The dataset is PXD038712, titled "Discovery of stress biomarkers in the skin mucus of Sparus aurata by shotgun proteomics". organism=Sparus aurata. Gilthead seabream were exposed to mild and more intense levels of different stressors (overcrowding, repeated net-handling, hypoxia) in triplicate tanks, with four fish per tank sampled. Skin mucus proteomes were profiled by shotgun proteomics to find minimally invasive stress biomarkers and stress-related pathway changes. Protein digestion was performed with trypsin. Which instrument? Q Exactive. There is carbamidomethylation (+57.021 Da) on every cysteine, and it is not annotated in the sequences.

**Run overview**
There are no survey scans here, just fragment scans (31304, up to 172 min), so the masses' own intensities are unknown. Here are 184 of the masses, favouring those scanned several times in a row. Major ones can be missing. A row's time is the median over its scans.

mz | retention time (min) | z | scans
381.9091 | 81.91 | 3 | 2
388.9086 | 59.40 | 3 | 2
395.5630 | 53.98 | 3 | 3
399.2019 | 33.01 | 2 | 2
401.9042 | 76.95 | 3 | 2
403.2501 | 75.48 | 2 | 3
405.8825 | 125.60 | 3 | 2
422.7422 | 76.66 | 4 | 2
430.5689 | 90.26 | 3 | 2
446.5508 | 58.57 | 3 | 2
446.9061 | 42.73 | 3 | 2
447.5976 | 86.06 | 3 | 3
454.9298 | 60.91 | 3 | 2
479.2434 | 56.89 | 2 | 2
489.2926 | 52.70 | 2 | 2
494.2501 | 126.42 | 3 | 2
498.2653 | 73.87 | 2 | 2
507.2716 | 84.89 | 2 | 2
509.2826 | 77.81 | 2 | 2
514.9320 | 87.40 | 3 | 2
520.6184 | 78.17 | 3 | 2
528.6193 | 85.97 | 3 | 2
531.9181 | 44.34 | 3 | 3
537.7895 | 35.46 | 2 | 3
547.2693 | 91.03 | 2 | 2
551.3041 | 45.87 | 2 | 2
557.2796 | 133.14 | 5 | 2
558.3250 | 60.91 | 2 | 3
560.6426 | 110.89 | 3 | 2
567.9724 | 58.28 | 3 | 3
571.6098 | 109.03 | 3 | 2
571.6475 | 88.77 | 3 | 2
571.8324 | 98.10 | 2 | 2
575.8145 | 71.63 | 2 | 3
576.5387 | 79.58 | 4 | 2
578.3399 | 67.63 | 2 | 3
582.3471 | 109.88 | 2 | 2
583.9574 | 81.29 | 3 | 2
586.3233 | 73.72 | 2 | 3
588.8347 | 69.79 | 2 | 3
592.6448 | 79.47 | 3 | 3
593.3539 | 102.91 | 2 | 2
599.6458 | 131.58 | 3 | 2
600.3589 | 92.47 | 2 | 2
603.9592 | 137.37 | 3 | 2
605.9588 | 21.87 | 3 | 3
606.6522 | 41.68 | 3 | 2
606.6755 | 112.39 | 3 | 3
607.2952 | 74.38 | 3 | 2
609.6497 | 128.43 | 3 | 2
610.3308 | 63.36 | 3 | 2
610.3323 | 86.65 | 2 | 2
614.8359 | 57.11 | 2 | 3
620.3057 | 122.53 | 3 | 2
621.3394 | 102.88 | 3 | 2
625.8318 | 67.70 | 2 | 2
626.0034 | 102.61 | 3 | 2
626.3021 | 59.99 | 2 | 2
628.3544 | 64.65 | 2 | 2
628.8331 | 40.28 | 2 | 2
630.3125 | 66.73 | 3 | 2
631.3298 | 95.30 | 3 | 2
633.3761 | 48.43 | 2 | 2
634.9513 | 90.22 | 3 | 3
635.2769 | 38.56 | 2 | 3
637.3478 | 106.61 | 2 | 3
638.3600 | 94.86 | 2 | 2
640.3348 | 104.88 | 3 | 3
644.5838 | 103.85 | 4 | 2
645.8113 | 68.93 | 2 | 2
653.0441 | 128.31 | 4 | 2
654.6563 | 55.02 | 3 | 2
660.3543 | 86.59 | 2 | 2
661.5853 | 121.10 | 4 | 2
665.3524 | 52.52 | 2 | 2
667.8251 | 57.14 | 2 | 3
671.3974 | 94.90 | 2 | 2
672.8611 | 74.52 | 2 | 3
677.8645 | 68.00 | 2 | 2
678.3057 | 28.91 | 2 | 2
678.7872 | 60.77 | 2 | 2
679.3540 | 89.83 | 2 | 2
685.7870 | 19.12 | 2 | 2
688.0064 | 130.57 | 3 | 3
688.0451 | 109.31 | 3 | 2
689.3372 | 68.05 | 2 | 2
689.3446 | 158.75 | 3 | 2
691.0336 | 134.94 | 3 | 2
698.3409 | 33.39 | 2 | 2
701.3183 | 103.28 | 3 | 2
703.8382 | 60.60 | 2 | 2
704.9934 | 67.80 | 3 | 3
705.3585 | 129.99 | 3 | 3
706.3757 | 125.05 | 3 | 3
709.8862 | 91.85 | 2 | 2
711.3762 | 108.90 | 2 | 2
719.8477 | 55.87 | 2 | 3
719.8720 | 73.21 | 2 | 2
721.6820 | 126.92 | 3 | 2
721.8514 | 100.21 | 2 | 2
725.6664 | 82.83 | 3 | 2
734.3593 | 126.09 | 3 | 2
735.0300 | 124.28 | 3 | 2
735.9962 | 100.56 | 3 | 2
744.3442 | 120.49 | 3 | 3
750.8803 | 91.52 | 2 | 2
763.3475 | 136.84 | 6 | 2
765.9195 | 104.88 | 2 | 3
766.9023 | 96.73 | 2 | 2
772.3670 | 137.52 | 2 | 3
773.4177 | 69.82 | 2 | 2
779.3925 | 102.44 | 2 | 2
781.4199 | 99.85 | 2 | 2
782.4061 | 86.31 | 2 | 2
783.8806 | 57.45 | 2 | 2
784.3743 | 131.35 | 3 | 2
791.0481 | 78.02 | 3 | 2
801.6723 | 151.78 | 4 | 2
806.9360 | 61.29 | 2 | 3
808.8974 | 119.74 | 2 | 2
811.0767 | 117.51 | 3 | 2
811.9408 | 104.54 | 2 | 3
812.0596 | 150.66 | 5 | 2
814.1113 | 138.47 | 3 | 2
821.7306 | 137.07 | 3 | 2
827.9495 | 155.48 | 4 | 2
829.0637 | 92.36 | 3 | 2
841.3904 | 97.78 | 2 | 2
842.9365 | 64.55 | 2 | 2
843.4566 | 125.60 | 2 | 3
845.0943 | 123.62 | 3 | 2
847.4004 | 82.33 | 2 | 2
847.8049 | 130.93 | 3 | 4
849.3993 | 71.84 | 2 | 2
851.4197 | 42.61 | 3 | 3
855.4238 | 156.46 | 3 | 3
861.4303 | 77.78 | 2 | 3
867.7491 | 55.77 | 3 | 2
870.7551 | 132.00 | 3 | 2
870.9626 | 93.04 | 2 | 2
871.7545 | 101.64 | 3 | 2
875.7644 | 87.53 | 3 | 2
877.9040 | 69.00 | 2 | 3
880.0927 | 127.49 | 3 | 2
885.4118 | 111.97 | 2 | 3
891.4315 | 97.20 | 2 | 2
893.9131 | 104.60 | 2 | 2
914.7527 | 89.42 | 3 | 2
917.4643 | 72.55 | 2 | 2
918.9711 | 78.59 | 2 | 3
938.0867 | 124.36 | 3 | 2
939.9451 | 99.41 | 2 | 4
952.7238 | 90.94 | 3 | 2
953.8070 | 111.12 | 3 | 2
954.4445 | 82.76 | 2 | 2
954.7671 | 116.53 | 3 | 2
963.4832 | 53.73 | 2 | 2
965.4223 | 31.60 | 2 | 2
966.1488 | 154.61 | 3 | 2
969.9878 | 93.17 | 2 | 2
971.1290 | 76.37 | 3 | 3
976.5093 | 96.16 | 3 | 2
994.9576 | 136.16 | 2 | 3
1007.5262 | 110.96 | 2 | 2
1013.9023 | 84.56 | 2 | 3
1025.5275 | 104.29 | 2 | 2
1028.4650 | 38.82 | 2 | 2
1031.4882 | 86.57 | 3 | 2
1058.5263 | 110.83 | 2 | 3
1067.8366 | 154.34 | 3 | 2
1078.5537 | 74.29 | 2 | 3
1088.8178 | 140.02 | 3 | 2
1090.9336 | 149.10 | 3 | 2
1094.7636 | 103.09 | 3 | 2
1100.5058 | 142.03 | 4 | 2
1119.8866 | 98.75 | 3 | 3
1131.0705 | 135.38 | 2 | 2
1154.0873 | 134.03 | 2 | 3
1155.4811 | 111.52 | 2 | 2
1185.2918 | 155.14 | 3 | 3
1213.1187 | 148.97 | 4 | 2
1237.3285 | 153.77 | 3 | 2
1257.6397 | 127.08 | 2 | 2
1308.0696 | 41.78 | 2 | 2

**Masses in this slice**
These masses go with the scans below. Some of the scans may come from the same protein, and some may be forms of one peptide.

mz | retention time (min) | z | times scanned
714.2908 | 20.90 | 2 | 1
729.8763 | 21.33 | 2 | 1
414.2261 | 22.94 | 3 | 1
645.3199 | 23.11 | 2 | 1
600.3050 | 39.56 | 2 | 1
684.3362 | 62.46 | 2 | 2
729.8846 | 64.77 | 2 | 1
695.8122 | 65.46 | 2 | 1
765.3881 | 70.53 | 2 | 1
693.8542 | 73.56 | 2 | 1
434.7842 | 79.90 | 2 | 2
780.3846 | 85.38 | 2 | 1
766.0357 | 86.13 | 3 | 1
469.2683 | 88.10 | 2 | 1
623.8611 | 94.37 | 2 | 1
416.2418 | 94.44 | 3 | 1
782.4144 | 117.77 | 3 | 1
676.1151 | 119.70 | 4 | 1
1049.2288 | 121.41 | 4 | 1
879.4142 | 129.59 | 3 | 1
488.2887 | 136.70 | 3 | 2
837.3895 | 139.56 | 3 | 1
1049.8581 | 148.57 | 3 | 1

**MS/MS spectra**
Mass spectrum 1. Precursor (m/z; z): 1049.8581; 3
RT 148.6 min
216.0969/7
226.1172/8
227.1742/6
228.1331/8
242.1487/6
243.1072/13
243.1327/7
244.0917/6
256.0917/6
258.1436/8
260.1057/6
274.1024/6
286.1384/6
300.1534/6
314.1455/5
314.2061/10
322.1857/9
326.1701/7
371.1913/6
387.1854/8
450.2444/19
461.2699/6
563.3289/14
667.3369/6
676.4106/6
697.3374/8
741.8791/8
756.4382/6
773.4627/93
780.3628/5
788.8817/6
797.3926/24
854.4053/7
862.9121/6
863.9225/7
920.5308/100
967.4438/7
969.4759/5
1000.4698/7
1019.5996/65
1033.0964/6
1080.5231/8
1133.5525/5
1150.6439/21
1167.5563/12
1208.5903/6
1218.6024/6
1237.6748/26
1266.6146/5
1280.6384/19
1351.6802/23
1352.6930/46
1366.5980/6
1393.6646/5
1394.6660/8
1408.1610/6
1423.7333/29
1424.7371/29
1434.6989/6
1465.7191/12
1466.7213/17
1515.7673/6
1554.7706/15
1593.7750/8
Best hit: TVGELNSLHSELANQMADSMVFPLIQFR (0.99)
Explained peaks:
322.1857: y2
450.2444: y3
563.3289: y4
676.4106: y5
773.4627: y6
920.5308: y7
1019.5996: y8
1150.6439: y9
1237.6748: y10
1352.6930: y11
1423.7333: y12
1554.7706: y13
258.1436: b3
387.1854: b4
1167.5563: b11
1280.6384: b12
1351.6802: b13
1465.7191: b14
1593.7750: b15
797.3926: b15++
862.9121: b16++
756.4382: y6-NH3
667.3369: b13-H2O++
788.8817: b15-NH3++
854.4053: b16-NH3++
227.1742: internal LI
228.1331: internal LN
242.1487: internal IQ
243.1072: internal NQ
243.1327: internal EL
256.0917: internal ADS-H2O
260.1057: internal QM
274.1024: internal ADS
286.1384: internal VGE
300.1534: internal GEL
314.1455: internal ANQ
1424.7371: y12 M+1
1466.7213: b14 M+1

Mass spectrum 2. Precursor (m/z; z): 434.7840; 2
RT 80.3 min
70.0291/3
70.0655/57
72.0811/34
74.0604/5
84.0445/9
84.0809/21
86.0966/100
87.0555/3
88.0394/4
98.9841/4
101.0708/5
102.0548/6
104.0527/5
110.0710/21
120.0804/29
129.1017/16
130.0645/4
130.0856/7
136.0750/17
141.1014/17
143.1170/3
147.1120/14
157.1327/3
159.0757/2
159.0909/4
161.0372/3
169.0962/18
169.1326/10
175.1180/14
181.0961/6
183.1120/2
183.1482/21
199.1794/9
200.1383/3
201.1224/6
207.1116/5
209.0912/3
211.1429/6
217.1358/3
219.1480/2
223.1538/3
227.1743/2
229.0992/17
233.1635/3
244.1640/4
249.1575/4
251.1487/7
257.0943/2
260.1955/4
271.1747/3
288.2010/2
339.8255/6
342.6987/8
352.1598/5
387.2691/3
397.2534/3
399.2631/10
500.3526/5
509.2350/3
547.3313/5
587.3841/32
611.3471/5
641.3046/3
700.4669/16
Best hit: APISLVLR (0.99)
Explained peaks:
175.1180: y1
288.2010: y2
387.2691: y3
500.3526: y4
587.3841: y5
700.4669: y6
399.2631: y7++
169.0962: b2
271.1747: y2-NH3
141.1014: a2
183.1120: internal IS-H2O
183.1482: internal PI-CO
201.1224: internal IS
211.1429: internal PI
70.0655: immonium P
72.0811: immonium V
86.0966: immonium L/I

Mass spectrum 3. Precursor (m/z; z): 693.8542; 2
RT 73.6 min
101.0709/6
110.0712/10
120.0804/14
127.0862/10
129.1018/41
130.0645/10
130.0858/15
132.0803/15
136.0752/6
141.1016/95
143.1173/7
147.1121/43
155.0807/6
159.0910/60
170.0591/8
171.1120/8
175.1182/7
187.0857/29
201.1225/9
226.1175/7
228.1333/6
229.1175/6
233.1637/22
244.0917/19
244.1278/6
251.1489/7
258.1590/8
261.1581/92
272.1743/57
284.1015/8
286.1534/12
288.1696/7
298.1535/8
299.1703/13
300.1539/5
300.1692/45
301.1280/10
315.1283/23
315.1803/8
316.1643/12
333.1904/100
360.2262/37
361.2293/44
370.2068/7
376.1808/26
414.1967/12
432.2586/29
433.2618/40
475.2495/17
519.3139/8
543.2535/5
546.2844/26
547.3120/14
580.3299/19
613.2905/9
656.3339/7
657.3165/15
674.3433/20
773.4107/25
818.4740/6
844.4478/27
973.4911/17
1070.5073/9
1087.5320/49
Best hit: LWNEAVQAVDNK (0.99)
Explained peaks:
147.1121: y1
376.1808: y3
475.2495: y4
546.2844: y5
674.3433: y6
773.4107: y7
844.4478: y8
973.4911: y9
1087.5320: y10
300.1692: b2
543.2535: b4
129.1018: y1-H2O
130.0858: y1-NH3
244.1278: y2-NH3
656.3339: y6-H2O
657.3165: y6-NH3
1070.5073: y10-NH3
272.1743: a2
143.1173: internal AV-CO
171.1120: internal AV
228.1333: internal VQ
244.0917: internal NE
299.1703: internal AVQ
300.1539: internal EAV
301.1280: internal WN
315.1283: internal NEA
370.2068: internal AVQA
414.1967: internal NEAV
101.0709: immonium Q
159.0910: immonium W

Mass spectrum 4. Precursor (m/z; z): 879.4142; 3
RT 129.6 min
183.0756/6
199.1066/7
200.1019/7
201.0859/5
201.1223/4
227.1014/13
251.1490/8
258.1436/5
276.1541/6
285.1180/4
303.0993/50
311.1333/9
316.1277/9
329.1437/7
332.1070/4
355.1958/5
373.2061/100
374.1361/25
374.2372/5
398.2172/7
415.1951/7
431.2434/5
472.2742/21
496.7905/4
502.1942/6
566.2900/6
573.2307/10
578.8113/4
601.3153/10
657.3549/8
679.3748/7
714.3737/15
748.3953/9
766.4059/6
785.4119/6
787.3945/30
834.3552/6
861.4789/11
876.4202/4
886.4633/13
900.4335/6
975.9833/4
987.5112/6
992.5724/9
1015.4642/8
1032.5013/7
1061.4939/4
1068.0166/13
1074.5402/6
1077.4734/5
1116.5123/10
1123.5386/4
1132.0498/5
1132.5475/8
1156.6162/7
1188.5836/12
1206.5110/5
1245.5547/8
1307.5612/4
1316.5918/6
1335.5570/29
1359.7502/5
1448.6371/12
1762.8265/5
Best hit: [Acetyl]-MEAQANFSREEINSTVWEVPEK (0.99)
Explained peaks:
276.1541: y2
373.2061: y3
472.2742: y4
601.3153: y5
787.3945: y6
886.4633: y7
987.5112: y8
1074.5402: y9
1188.5836: y10
1032.5013: y17++
1068.0166: y18++
1132.0498: y19++
303.0993: b2
374.1361: b3
502.1942: b4
573.2307: b5
1077.4734: b9
1206.5110: b10
1335.5570: b11
1448.6371: b12
1245.5547: b21++
258.1436: y2-H2O
355.1958: y3-H2O
1123.5386: y19-NH3++
1307.5612: a11
183.0756: internal EA-H2O
199.1066: internal PE-CO
200.1019: internal AQ
201.0859: internal EA
201.1223: internal TV
227.1014: internal PE
311.1333: internal EAQ-H2O
316.1277: internal WE
329.1437: internal EAQ
415.1951: internal VWE
1132.5475: y19++ M+1

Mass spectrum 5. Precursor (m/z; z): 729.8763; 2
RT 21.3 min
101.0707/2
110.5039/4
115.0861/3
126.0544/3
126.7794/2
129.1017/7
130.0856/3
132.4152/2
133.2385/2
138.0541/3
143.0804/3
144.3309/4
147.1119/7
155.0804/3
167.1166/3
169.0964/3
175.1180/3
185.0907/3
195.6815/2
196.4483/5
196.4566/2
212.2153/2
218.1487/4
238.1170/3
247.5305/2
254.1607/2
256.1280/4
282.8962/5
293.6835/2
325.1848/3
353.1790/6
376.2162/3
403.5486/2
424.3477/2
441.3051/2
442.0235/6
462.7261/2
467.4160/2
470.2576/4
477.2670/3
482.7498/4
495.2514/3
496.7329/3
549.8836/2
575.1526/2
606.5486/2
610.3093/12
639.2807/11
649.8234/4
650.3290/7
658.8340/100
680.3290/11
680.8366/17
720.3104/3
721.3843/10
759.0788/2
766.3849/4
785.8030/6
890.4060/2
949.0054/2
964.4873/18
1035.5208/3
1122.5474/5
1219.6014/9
Best hit: AAPPSAPTSTTTSAAK (0.99)
Explained peaks:
147.1119: y1
218.1487: y2
376.2162: y4
477.2670: y5
766.3849: y8
964.4873: y10
482.7498: y10++
1035.5208: y11
1122.5474: y12
1219.6014: y13
610.3093: y13++
658.8340: y14++
143.0804: b2
495.2514: b6
129.1017: y1-H2O
130.0856: y1-NH3
649.8234: y14-H2O++
650.3290: y14-NH3++
115.0861: a2
169.0964: internal AP
185.0907: internal PS
238.1170: internal PSA-H2O
256.1280: internal PSA
353.1790: internal APPS

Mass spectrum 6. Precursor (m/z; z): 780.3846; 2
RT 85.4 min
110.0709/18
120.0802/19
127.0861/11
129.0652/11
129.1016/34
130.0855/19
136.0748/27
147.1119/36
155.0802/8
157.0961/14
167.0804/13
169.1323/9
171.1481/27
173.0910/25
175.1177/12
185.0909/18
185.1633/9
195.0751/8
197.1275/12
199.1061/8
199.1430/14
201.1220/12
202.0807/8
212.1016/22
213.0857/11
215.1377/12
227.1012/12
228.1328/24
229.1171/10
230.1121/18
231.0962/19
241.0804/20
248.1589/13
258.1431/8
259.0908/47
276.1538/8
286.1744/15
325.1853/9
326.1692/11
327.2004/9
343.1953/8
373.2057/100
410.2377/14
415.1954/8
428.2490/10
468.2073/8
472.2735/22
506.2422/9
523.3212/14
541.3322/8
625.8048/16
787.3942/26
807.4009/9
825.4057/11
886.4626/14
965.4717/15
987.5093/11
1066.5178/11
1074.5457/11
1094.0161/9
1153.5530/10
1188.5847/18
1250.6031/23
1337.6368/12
Compared with scan 4, the neutral mass is about 1076.47 Da lighter. Recurring here: scan 4's y2, y3, y4, y6, y7, y8, y9 and y10. Shifted by that mass: scan 4's b11 to 259.0908 (b2 here).
Best hit: EEINSTVWEVPEK (0.99)
Explained peaks:
147.1119: y1
276.1538: y2
373.2057: y3
472.2735: y4
787.3942: y6
886.4626: y7
987.5093: y8
1074.5457: y9
1188.5847: y10
259.0908: b2
129.1016: y1-H2O
130.0855: y1-NH3
258.1431: y2-H2O
241.0804: b2-H2O
468.2073: b4-H2O
231.0962: a2
326.1692: internal EVP
415.1954: internal VWE

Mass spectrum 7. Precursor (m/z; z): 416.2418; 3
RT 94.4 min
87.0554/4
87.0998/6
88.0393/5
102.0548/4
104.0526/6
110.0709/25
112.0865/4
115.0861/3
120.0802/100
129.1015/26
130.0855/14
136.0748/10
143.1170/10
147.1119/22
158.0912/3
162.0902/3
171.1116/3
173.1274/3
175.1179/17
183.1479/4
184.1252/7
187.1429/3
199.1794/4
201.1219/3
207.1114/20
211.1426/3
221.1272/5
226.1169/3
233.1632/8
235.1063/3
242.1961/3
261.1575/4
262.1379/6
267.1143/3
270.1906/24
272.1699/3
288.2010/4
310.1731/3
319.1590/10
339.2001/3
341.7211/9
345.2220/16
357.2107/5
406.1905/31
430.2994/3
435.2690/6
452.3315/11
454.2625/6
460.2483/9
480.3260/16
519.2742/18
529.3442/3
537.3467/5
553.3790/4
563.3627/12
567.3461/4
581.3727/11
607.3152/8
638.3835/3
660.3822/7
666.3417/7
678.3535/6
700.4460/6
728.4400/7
Best hit: RLPLTFLSGDK (0.99)
Explained peaks:
147.1119: y1
262.1379: y2
319.1590: y3
406.1905: y4
519.2742: y5
666.3417: y6
270.1906: b2
184.1252: b3++
480.3260: b4
581.3727: b5
728.4400: b6
129.1015: y1-H2O
130.0855: y1-NH3
175.1179: b3-H2O++
563.3627: b5-H2O
242.1961: a2
452.3315: a4
553.3790: a5
700.4460: a6
173.1274: internal LS-CO
183.1479: internal LP-CO
201.1219: internal LS
211.1426: internal LP
233.1632: internal FL-CO
261.1575: internal FL
88.0393: immonium D
112.0865: immonium R-NH3
120.0802: immonium F

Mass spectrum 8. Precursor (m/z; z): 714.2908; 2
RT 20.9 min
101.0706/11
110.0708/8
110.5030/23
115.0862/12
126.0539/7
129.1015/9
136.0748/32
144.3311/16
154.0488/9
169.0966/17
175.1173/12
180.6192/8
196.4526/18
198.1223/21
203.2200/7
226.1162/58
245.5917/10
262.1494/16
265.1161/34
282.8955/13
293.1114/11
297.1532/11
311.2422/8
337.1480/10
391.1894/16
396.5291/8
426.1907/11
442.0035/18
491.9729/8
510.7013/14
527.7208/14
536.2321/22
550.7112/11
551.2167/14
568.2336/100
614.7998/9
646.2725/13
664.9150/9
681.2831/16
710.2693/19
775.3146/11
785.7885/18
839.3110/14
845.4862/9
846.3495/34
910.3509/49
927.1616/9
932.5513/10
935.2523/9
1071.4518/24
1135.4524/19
Best hit: YEPQAEGM[Oxidation]DESR (0.99)
Explained peaks:
175.1173: y1
262.1494: y2
391.1894: y3
710.2693: y6
839.3110: y7
910.3509: y8
1135.4524: y10
568.2336: y10++
293.1114: b2
775.3146: b7
646.2725: y6-CH4SO
846.3495: y8-CH4SO
510.7013: y9-H2O++
536.2321: y10-CH4SO++
265.1161: a2
297.1532: internal PQA
426.1907: internal EPQA
101.0706: immonium Q
136.0748: immonium Y

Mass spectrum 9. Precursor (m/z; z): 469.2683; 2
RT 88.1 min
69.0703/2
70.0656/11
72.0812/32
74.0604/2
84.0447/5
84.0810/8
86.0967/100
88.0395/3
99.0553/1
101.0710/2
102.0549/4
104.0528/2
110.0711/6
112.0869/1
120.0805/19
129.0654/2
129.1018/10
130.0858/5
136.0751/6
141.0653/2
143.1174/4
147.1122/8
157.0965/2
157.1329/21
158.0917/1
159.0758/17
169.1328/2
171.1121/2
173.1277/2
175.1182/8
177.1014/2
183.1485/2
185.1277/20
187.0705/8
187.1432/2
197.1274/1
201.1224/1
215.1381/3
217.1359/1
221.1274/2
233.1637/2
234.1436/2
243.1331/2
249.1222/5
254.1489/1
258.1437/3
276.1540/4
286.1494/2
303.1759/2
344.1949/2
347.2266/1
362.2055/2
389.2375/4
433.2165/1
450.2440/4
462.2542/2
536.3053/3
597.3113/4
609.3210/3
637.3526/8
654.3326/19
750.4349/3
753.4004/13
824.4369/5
Best hit: LAVGFFQR (0.99)
Explained peaks:
175.1182: y1
303.1759: y2
450.2440: y3
597.3113: y4
654.3326: y5
753.4004: y6
824.4369: y7
185.1277: b2
158.0917: y1-NH3
286.1494: y2-NH3
433.2165: y3-NH3
157.1329: a2
129.1018: internal VG-CO
143.1174: internal AV-CO
157.0965: internal VG
171.1121: internal AV
72.0812: immonium V
84.0447: immonium Q-NH3
86.0967: immonium L/I
101.0710: immonium Q
112.0869: immonium R-NH3
120.0805: immonium F
Probably mixed in: DAITFLEK, 2+, precursor 468.76. Ions: y1 147.1122, b2 187.0705, y2 276.1540, y3 389.2375, y4 536.3053, y5 637.3526, y6 750.4349

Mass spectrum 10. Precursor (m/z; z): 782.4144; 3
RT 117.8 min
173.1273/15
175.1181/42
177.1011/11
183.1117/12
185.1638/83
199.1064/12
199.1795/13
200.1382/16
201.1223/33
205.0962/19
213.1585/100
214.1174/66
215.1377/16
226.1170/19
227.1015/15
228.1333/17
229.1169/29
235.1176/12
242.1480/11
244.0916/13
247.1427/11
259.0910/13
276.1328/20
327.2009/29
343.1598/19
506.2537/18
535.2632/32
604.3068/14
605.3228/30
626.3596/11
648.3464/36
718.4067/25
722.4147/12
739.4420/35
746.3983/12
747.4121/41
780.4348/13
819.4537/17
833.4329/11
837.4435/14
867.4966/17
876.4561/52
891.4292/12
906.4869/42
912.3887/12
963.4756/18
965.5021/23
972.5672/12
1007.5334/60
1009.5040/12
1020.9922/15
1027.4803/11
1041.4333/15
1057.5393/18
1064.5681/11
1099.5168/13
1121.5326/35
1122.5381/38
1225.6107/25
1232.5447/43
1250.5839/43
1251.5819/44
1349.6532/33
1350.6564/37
Best hit: QLRDLIQQDDITSTLVTTER (0.99)
Explained peaks:
175.1181: y1
506.2537: y4
605.3228: y5
718.4067: y6
819.4537: y7
906.4869: y8
1007.5334: y9
1350.6564: y12
242.1480: b2
626.3596: b5
739.4420: b6
867.4966: b7
1225.6107: b10
722.4147: b6-NH3
604.3068: b10-H2O++
Probably mixed in: HPTVVFVYGGPQVQLVNNSYK, 3+, precursor 782.75. Ions: b2 235.1176, b7 780.4348, y7 837.4435, y8 965.5021, b10 1057.5393, y9 1064.5681

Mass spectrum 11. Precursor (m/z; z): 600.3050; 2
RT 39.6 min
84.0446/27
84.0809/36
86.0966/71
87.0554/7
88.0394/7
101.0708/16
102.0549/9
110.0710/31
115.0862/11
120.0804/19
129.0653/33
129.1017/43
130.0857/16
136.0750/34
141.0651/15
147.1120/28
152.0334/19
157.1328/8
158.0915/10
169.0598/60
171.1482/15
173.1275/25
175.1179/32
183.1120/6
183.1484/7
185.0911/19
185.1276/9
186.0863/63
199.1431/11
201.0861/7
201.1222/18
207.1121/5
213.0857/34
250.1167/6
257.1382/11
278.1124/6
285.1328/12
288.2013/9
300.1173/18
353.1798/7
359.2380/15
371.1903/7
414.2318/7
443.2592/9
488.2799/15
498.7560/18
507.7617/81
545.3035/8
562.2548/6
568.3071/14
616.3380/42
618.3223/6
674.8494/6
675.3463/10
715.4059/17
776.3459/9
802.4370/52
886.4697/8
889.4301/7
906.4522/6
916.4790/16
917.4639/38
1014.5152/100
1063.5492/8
Best hit: GQPDSVQEALR (0.99)
Explained peaks:
175.1179: y1
288.2013: y2
359.2380: y3
488.2799: y4
616.3380: y5
715.4059: y6
802.4370: y7
917.4639: y8
1014.5152: y9
507.7617: y9++
186.0863: b2
498.7560: y9-H2O++
169.0598: b2-NH3
158.0915: a2
157.1328: internal AL-CO
185.0911: internal PD-CO
185.1276: internal AL
201.0861: internal EA
213.0857: internal PD
300.1173: internal PDS
84.0446: immonium E-H2O
86.0966: immonium L/I
88.0394: immonium D
101.0708: immonium Q
102.0549: immonium E

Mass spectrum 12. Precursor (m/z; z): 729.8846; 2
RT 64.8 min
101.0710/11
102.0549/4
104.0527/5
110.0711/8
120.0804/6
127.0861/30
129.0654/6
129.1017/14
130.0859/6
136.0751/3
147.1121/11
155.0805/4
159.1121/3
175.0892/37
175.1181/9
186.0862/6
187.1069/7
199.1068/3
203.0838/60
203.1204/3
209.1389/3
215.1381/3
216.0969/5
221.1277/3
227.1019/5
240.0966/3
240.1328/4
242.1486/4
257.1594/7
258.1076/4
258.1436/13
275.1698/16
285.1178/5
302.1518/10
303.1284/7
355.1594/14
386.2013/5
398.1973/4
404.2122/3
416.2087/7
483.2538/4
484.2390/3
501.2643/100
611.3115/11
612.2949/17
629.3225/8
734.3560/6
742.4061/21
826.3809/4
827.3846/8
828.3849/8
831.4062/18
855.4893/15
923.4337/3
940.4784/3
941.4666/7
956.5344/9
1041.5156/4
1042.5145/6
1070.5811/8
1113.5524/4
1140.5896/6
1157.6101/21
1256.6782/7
Best hit: AMVSNTLLQPEQK (0.50) or AMVSNTLIQPEQK (0.50)
Explained peaks under the best match:
147.1121: y1
275.1698: y2
404.2122: y3
501.2643: y4
629.3225: y5
742.4061: y6
855.4893: y7
956.5344: y8
1070.5811: y9
1157.6101: y10
1256.6782: y11
203.0838: b2
302.1518: b3
129.1017: y1-H2O
130.0859: y1-NH3
257.1594: y2-H2O
258.1436: y2-NH3
386.2013: y3-H2O
483.2538: y4-H2O
484.2390: y4-NH3
611.3115: y5-H2O
612.2949: y5-NH3
1140.5896: y10-NH3
940.4784: b9-H2O
941.4666: b9-NH3
175.0892: a2
159.1121: internal VS-CO
187.1069: internal VS
199.1068: internal PE-CO
215.1381: internal TL
216.0969: internal NT
227.1019: internal PE
240.0966: internal EQ-H2O
242.1486: internal LQ
258.1076: internal EQ
285.1178: internal SNT-H2O
303.1284: internal SNT
355.1594: internal QPE
416.2087: internal SNTL
101.0710: immonium Q
102.0549: immonium E
104.0527: immonium M

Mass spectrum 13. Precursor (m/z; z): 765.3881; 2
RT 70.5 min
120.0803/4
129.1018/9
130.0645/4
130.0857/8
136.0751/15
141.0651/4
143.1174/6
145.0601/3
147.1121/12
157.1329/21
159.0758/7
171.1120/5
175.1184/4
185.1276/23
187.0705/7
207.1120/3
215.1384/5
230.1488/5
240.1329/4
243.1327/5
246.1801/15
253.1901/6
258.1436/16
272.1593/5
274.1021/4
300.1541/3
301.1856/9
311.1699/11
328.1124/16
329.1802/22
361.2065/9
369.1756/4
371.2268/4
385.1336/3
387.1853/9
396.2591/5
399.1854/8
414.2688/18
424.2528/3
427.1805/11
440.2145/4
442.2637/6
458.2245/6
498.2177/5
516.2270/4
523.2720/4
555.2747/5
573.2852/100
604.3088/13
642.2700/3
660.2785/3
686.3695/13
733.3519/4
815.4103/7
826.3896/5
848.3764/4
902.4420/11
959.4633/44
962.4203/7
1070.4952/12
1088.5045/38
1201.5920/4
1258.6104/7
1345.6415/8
Best hit: LASGIEGSEIPDDVK (0.99)
Explained peaks:
147.1121: y1
246.1801: y2
361.2065: y3
573.2852: y5
686.3695: y6
815.4103: y7
902.4420: y8
959.4633: y9
1088.5045: y10
1201.5920: y11
1258.6104: y12
1345.6415: y13
185.1276: b2
272.1593: b3
329.1802: b4
442.2637: b5
129.1018: y1-H2O
130.0857: y1-NH3
458.2245: y4-H2O
555.2747: y5-H2O
1070.4952: y10-H2O
311.1699: b4-H2O
424.2528: b5-H2O
826.3896: b9-H2O
157.1329: a2
301.1856: a4
414.2688: a5
141.0651: internal AS-H2O
143.1174: internal GI-CO
145.0601: internal SG
159.0758: internal AS
171.1120: internal GI
187.0705: internal EG
215.1384: internal IE-CO
240.1329: internal SGI-H2O
243.1327: internal IE
258.1436: internal SGI
274.1021: internal EGS
300.1541: internal GIE
328.1124: internal PDD
387.1853: internal SGIE
427.1805: internal PDDV

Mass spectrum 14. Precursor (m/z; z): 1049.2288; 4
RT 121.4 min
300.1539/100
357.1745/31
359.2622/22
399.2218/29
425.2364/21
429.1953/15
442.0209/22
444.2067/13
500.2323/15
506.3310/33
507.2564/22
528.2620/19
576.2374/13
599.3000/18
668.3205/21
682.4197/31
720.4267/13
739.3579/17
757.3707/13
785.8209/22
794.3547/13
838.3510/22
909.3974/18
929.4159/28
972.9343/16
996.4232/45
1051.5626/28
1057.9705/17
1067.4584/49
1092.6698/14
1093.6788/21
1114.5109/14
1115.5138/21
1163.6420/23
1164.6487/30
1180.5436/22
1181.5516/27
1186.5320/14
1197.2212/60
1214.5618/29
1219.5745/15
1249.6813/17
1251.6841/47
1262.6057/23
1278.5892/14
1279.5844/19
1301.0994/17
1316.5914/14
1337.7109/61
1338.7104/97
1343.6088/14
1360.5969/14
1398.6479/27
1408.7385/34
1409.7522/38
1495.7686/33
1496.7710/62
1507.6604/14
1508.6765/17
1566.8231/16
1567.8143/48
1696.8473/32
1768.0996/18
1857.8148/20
Best hit: IDQSCPTVCGHAAPVLDIQWSPHDDNVIASASEDCTVK with an M+1 precursor (0.65) or IDQSCPTVCGHAAPVLDIQ[Deamidated]WSPHDDNVIASASEDCTVK (0.10)
Explained peaks under the best match:
507.2564: y4
838.3510: y7
909.3974: y8
996.4232: y9
1067.4584: y10
1180.5436: y11
1508.6765: y14
1857.8148: y17
929.4159: y17++
972.9343: y18++
1186.5320: y21++
1398.6479: y25++
1197.2212: y33+++
1279.5844: y35+++
1360.5969: y37+++
357.1745: b3
444.2067: b4
1316.5914: b36+++
425.2364: internal PVLD
1181.5516: y11 M+1

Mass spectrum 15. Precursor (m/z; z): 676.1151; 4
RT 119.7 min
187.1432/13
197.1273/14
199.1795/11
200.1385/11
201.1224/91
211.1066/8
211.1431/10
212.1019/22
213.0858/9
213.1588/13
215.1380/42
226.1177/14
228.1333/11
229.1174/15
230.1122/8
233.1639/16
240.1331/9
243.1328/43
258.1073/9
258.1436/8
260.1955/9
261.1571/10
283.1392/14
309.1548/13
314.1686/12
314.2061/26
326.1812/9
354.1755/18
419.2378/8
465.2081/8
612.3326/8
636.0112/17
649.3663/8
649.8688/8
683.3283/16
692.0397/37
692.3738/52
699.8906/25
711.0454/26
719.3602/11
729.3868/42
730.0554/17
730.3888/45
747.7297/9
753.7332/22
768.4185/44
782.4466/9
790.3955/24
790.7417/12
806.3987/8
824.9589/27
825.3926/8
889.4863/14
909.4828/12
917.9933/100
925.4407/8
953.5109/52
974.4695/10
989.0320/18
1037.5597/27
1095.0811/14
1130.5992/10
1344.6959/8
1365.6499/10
Best hit: SLLEAGGPAAGELHTAAQAQALAEIRR (0.99)
Explained peaks:
649.3663: y12++
699.8906: y13++
768.4185: y14++
824.9589: y15++
889.4863: y16++
917.9933: y17++
612.3326: y17+++
953.5109: y18++
636.0112: y18+++
989.0320: y19++
1037.5597: y20++
692.0397: y20+++
711.0454: y21+++
730.0554: y22+++
753.7332: y23+++
201.1224: b2
314.2061: b3
909.4828: y17-NH3++
212.1019: internal GGP
215.1380: internal LE-CO
226.1177: internal GPA
240.1331: internal PAA
243.1328: internal LE
258.1073: internal EAG
283.1392: internal AGGP
314.1686: internal LEA
649.8688: y12++ M+1
692.3738: y20+++ M+1

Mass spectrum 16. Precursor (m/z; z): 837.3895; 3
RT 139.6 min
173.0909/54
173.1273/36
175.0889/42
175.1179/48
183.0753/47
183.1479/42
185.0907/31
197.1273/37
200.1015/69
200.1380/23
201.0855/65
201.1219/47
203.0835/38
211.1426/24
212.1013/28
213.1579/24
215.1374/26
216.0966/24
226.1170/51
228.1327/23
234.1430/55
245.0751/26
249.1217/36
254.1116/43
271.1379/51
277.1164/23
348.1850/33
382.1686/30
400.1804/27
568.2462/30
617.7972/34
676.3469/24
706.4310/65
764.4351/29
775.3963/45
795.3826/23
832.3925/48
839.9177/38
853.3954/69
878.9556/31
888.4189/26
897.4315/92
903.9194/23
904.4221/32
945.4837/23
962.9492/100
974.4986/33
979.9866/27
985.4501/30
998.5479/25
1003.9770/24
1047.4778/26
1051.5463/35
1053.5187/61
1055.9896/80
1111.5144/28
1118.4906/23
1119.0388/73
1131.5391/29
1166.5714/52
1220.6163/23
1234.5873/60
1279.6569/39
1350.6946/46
Best hit: EAAQWMDEAQALDTADRFINSK (0.99)
Explained peaks:
234.1430: y2
348.1850: y3
764.4351: y6
1051.5463: y9
1166.5714: y10
1279.6569: y11
1350.6946: y12
775.3963: y14++
839.9177: y15++
897.4315: y16++
962.9492: y17++
1055.9896: y18++
201.0855: b2
400.1804: b4
888.4189: y16-H2O++
1047.4778: y18-NH3++
1111.5144: y19-NH3++
183.0753: b2-H2O
254.1116: b3-H2O
382.1686: b4-H2O
568.2462: b5-H2O
173.0909: a2
271.1379: internal AAQ

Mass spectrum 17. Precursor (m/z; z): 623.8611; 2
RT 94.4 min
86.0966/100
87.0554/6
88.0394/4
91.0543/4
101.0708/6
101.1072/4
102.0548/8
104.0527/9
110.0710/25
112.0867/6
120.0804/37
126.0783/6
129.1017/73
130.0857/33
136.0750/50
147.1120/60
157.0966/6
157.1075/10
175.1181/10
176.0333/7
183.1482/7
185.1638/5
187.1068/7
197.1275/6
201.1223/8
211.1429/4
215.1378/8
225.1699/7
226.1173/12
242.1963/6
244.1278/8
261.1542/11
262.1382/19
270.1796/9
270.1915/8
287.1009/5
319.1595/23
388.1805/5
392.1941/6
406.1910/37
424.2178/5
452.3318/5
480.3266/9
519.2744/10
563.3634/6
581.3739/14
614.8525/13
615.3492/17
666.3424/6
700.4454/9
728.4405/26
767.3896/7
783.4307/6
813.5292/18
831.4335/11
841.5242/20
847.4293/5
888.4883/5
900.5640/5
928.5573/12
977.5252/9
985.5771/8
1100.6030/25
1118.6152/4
Same neutral mass as scan 7, at another charge and at about the same time. The peaks in common include scan 7's b5, b6, y1, y2, y3, y4, y5 and y6.
Best hit: RLPLTFLSGDK (0.99)
Explained peaks:
147.1120: y1
262.1382: y2
319.1595: y3
406.1910: y4
519.2744: y5
666.3424: y6
767.3896: y7
977.5252: y9
270.1915: b2
480.3266: b4
581.3739: b5
728.4405: b6
841.5242: b7
928.5573: b8
985.5771: b9
1100.6030: b10
129.1017: y1-H2O
130.0857: y1-NH3
244.1278: y2-H2O
388.1805: y4-H2O
563.3634: b5-H2O
242.1963: a2
452.3318: a4
700.4454: a6
813.5292: a7
900.5640: a8
614.8525: parent-H2O++
615.3492: parent-NH3++
183.1482: internal LP-CO
197.1275: internal LT-H2O
201.1223: internal LS
211.1429: internal LP
215.1378: internal LT
86.0966: immonium L/I
88.0394: immonium D
101.1072: immonium K
112.0867: immonium R-NH3
120.0804: immonium F

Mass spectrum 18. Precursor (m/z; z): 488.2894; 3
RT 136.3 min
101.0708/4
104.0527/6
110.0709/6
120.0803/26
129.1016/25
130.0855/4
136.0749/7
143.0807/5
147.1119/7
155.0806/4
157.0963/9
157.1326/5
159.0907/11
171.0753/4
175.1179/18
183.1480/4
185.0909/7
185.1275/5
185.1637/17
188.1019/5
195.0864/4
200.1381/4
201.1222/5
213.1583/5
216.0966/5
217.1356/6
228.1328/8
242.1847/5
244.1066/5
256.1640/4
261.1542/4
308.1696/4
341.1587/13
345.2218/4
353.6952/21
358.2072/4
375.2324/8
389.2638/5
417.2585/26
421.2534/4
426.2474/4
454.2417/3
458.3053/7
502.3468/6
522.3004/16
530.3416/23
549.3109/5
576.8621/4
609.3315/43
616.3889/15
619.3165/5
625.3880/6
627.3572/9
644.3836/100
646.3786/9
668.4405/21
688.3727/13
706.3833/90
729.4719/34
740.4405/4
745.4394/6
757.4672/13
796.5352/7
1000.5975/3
Best hit: RFILNLPSFTVR (0.99)
Explained peaks:
175.1179: y1
375.2324: y3
522.3004: y4
609.3315: y5
706.3833: y6
353.6952: y6++
417.2585: b3
530.3416: b4
644.3836: b5
757.4672: b6
358.2072: y3-NH3
688.3727: y6-H2O
627.3572: b5-NH3
740.4405: b6-NH3
389.2638: a3
502.3468: a4
616.3889: a5
729.4719: a6
157.0963: internal PS-CO
185.0909: internal PS
200.1381: internal LN-CO
201.1222: internal TV
228.1328: internal LN
120.0803: immonium F

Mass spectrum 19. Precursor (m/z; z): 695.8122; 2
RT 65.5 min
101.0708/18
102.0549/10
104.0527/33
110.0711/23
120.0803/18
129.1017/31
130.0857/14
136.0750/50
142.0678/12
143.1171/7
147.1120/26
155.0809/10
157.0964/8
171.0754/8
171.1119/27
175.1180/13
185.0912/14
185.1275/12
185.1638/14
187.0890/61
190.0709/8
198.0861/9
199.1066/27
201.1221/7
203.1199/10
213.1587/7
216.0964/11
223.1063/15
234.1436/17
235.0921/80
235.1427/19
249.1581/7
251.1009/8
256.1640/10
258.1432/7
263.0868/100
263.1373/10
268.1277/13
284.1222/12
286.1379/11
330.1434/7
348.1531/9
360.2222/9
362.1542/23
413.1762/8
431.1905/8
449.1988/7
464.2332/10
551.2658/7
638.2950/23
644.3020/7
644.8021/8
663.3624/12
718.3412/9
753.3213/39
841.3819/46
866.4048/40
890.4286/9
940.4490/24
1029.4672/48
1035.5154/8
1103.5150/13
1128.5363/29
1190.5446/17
Best hit: MMVYLDSSTESK (0.99)
Explained peaks:
147.1120: y1
234.1436: y2
464.2332: y4
551.2658: y5
866.4048: y8
1029.4672: y9
1128.5363: y10
263.0868: b2
362.1542: b3
638.2950: b5
753.3213: b6
129.1017: y1-H2O
130.0857: y1-NH3
235.0921: a2
235.1427: internal VY-CO
263.1373: internal VY
102.0549: immonium E
104.0527: immonium M
136.0750: immonium Y
Probably mixed in: TPSYVSCSFGGVK, 2+, precursor 694.83. Ions: b2 199.1066, b3 286.1379, y4 360.2222, b4 449.1988, y8 841.3819, y9 940.4490, y10 1103.5150, y11 1190.5446

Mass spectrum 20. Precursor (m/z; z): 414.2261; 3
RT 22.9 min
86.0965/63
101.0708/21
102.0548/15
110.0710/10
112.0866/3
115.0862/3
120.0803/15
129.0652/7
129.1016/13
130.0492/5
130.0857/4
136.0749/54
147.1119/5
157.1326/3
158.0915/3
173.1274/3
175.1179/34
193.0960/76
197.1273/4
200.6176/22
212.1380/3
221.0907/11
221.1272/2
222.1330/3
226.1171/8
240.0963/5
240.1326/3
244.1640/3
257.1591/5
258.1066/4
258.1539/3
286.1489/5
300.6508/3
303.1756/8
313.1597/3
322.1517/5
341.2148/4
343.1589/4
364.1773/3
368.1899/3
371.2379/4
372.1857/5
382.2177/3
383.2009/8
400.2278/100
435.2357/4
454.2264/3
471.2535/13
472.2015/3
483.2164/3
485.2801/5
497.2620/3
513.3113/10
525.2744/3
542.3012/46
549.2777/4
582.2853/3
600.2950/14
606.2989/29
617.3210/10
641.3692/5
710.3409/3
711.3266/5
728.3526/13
Best hit: KQDVEQLPQR (0.99)
Explained peaks:
175.1179: y1
303.1756: y2
400.2278: y3
200.6176: y3++
513.3113: y4
641.3692: y5
257.1591: b2
372.1857: b3
471.2535: b4
600.2950: b5
300.6508: b5++
728.3526: b6
158.0915: y1-NH3
286.1489: y2-NH3
382.2177: y3-H2O
383.2009: y3-NH3
240.1326: b2-NH3
120.0803: b2-H2O++
454.2264: b4-NH3
582.2853: b5-H2O
710.3409: b6-H2O
711.3266: b6-NH3
226.1171: internal PQ
240.0963: internal EQ-H2O
258.1066: internal EQ
343.1589: internal QDV
472.2015: internal QDVE
86.0965: immonium L/I
101.0708: immonium Q
102.0548: immonium E
112.0866: immonium R-NH3

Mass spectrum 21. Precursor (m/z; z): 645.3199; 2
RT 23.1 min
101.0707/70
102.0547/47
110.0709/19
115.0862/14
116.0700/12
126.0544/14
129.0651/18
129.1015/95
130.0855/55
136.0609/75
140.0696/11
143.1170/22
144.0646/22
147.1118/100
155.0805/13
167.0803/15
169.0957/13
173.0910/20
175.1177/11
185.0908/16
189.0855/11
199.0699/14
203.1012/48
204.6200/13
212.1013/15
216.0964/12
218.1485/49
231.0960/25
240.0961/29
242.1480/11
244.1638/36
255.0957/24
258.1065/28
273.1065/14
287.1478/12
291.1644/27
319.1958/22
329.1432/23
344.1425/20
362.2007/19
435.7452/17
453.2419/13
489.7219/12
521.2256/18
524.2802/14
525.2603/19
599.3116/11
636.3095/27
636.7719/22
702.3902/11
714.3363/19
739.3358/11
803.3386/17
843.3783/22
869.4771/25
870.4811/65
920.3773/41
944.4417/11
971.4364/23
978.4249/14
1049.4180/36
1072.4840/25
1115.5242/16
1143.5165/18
Best hit: LPPAGYDEQTAK (0.55) or PLPAGYDEQTAK (0.05)
Explained peaks under the best match:
147.1118: y1
218.1485: y2
319.1958: y3
599.3116: b6
714.3363: b7
843.3783: b8
971.4364: b9
1072.4840: b10
1143.5165: b11
129.1015: y1-H2O
130.0855: y1-NH3
1115.5242: a11
636.3095: parent-H2O++
101.0707: immonium Q
102.0547: immonium E
Probably mixed in: TEQQM[Oxidation]MYAGSK, 2+, precursor 645.28. Ions: b2 231.0960, y3 291.1644, y4 362.2007, y5 525.2603, y7 803.3386

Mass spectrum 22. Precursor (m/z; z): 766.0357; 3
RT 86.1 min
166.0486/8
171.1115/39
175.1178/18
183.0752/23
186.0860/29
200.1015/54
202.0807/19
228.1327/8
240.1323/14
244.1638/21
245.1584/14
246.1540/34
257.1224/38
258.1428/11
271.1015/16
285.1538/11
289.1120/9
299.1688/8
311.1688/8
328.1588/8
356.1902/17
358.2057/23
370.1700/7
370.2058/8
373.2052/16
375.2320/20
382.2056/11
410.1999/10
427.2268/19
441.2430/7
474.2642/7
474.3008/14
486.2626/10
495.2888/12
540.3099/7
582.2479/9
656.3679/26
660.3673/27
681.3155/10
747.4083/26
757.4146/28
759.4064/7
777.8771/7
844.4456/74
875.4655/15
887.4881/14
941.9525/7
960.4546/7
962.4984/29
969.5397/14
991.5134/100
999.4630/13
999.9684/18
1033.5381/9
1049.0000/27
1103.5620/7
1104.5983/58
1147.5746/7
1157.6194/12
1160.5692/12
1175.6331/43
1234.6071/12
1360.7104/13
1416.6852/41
Best hit: AQVDSLEHPSESEGGLSVLDAR (0.90) or SNSVSSQEGSVSNASQSWVSLR (0.05)
Explained peaks under the best match:
175.1178: y1
246.1540: y2
474.2642: y4
660.3673: y6
887.4881: y9
1103.5620: y11
1416.6852: y14
941.9525: y18++
999.4630: y19++
1049.0000: y20++
200.1015: b2
299.1688: b3
183.0752: b2-NH3
240.1323: internal GLS-H2O
258.1428: internal GLS
999.9684: y19++ M+1
Probably mixed in: AVGQALFSTGLQNPK, 2+, precursor 765.92. Ions: b2 171.1115, b3 228.1327, y2 244.1638, b4 356.1902, y3 358.2057, b5 427.2268, y4 486.2626, b6 540.3099, y6 656.3679, y7 757.4146, y8 844.4456, y9 991.5134, y10 1104.5983, y11 1175.6331, y13 1360.7104

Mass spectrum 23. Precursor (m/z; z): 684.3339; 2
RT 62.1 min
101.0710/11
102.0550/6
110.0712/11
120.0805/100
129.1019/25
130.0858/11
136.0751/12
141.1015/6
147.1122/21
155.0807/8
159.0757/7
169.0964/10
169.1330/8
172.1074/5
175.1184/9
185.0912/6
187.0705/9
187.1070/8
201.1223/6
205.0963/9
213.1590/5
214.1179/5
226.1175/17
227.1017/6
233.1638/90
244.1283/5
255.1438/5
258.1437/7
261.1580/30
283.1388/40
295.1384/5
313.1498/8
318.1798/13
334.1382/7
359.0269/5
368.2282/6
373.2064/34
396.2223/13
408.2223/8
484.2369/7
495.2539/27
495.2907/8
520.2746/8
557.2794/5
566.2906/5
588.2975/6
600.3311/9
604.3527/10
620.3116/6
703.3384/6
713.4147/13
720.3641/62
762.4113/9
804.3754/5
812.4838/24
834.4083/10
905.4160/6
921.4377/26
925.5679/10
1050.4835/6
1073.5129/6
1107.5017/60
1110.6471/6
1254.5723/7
Best hit: LFGESNPQSFNK (0.99)
Explained peaks:
147.1122: y1
408.2223: y3
495.2539: y4
720.3641: y6
834.4083: y7
921.4377: y8
1050.4835: y9
1254.5723: y11
261.1580: b2
318.1798: b3
1107.5017: b10
129.1019: y1-H2O
130.0858: y1-NH3
244.1283: y2-NH3
703.3384: y6-NH3
233.1638: a2
159.0757: internal GE-CO
187.0705: internal GE
205.0963: internal FG
226.1175: internal PQ
295.1384: internal PQS-H2O
313.1498: internal PQS
334.1382: internal FGE
101.0710: immonium Q
102.0550: immonium E
120.0805: immonium F

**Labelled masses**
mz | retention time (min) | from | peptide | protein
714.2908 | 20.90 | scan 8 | YEPQAEGM[Oxidation]DESR | PDXDC1
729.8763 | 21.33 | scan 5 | AAPPSAPTSTTTSAAK | CORO1B
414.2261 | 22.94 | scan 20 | KQDVEQLPQR | NADPH oxidase activator 1 (A0A671WS66)
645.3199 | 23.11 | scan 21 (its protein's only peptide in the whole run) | LPPAGYDEQTAK (uncertain) | GGCX, if the peptide is right (rests on one peptide)
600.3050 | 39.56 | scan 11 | GQPDSVQEALR | PTPN23
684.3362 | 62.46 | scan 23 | LFGESNPQSFNK | a variant or close relative of NAA15
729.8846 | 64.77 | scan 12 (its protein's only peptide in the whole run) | AMVSNTLLQPEQK (I or L uncertain) | HTATIP2 (rests on one peptide)
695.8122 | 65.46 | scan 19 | MMVYLDSSTESK | NAA15
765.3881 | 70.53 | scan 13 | LASGIEGSEIPDDVK | Serine/threonine-protein kinase OSR1 (A0A671XS61)
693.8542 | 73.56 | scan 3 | LWNEAVQAVDNK | NADPH oxidase activator 1 (A0A671WS66)
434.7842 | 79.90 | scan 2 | APISLVLR | Serine/threonine-protein kinase OSR1 (A0A671XS61)
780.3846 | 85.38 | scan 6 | EEINSTVWEVPEK | mapk13
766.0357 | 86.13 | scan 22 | AQVDSLEHPSESEGGLSVLDAR | PTPN23
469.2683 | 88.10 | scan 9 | LAVGFFQR | NADPH oxidase activator 1 (A0A671WS66)
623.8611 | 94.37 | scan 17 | RLPLTFLSGDK | NAA15
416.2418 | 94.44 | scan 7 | RLPLTFLSGDK | NAA15
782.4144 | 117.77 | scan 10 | QLRDLIQQDDITSTLVTTER | PTPN23
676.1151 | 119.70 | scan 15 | SLLEAGGPAAGELHTAAQAQALAEIRR | PTPN23
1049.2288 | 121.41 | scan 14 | IDQSCPTVCGHAAPVLDIQWSPHDDNVIASASEDCTVK with an M+1 precursor (uncertain) | CORO1B, if the peptide is right
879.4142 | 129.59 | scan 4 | [Acetyl]-MEAQANFSREEINSTVWEVPEK | mapk13
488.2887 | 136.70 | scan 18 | RFILNLPSFTVR | PSMB2
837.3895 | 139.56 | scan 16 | EAAQWMDEAQALDTADRFINSK | NAA15
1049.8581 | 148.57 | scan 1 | TVGELNSLHSELANQMADSMVFPLIQFR | APPL2

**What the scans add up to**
- Scans 2 and 13: 2 peptides of Serine/threonine-protein kinase OSR1 (LOC115570174, A0A671XS61). These scans cover residues 497-504 and 568-582 of its 592 residues.
- Scans 3, 9 and 20: 3 peptides of NADPH oxidase activator 1 (A0A671WS66). These scans cover residues 9-20, 70-77 and 187-196 of its 337 residues.
- Scans 4 and 6: 2 peptides of mitogen-activated protein kinase (mapk13, A0A671W2E9). These scans cover residues 1-22 of its 363 residues.
- Scans 7, 16, 17, 19 and 23: 4 peptides of N-alpha-acetyltransferase 15, NatA auxiliary subunit (NAA15, A0A671YSV6) or of its close relatives.
- Scans 10, 11, 15 and 22: 4 peptides of Tyrosine-protein phosphatase non-receptor type 23 (PTPN23, A0A671VJB7). These scans cover residues 289-299, 472-498, 578-597 and 1438-1459 of its 1940 residues.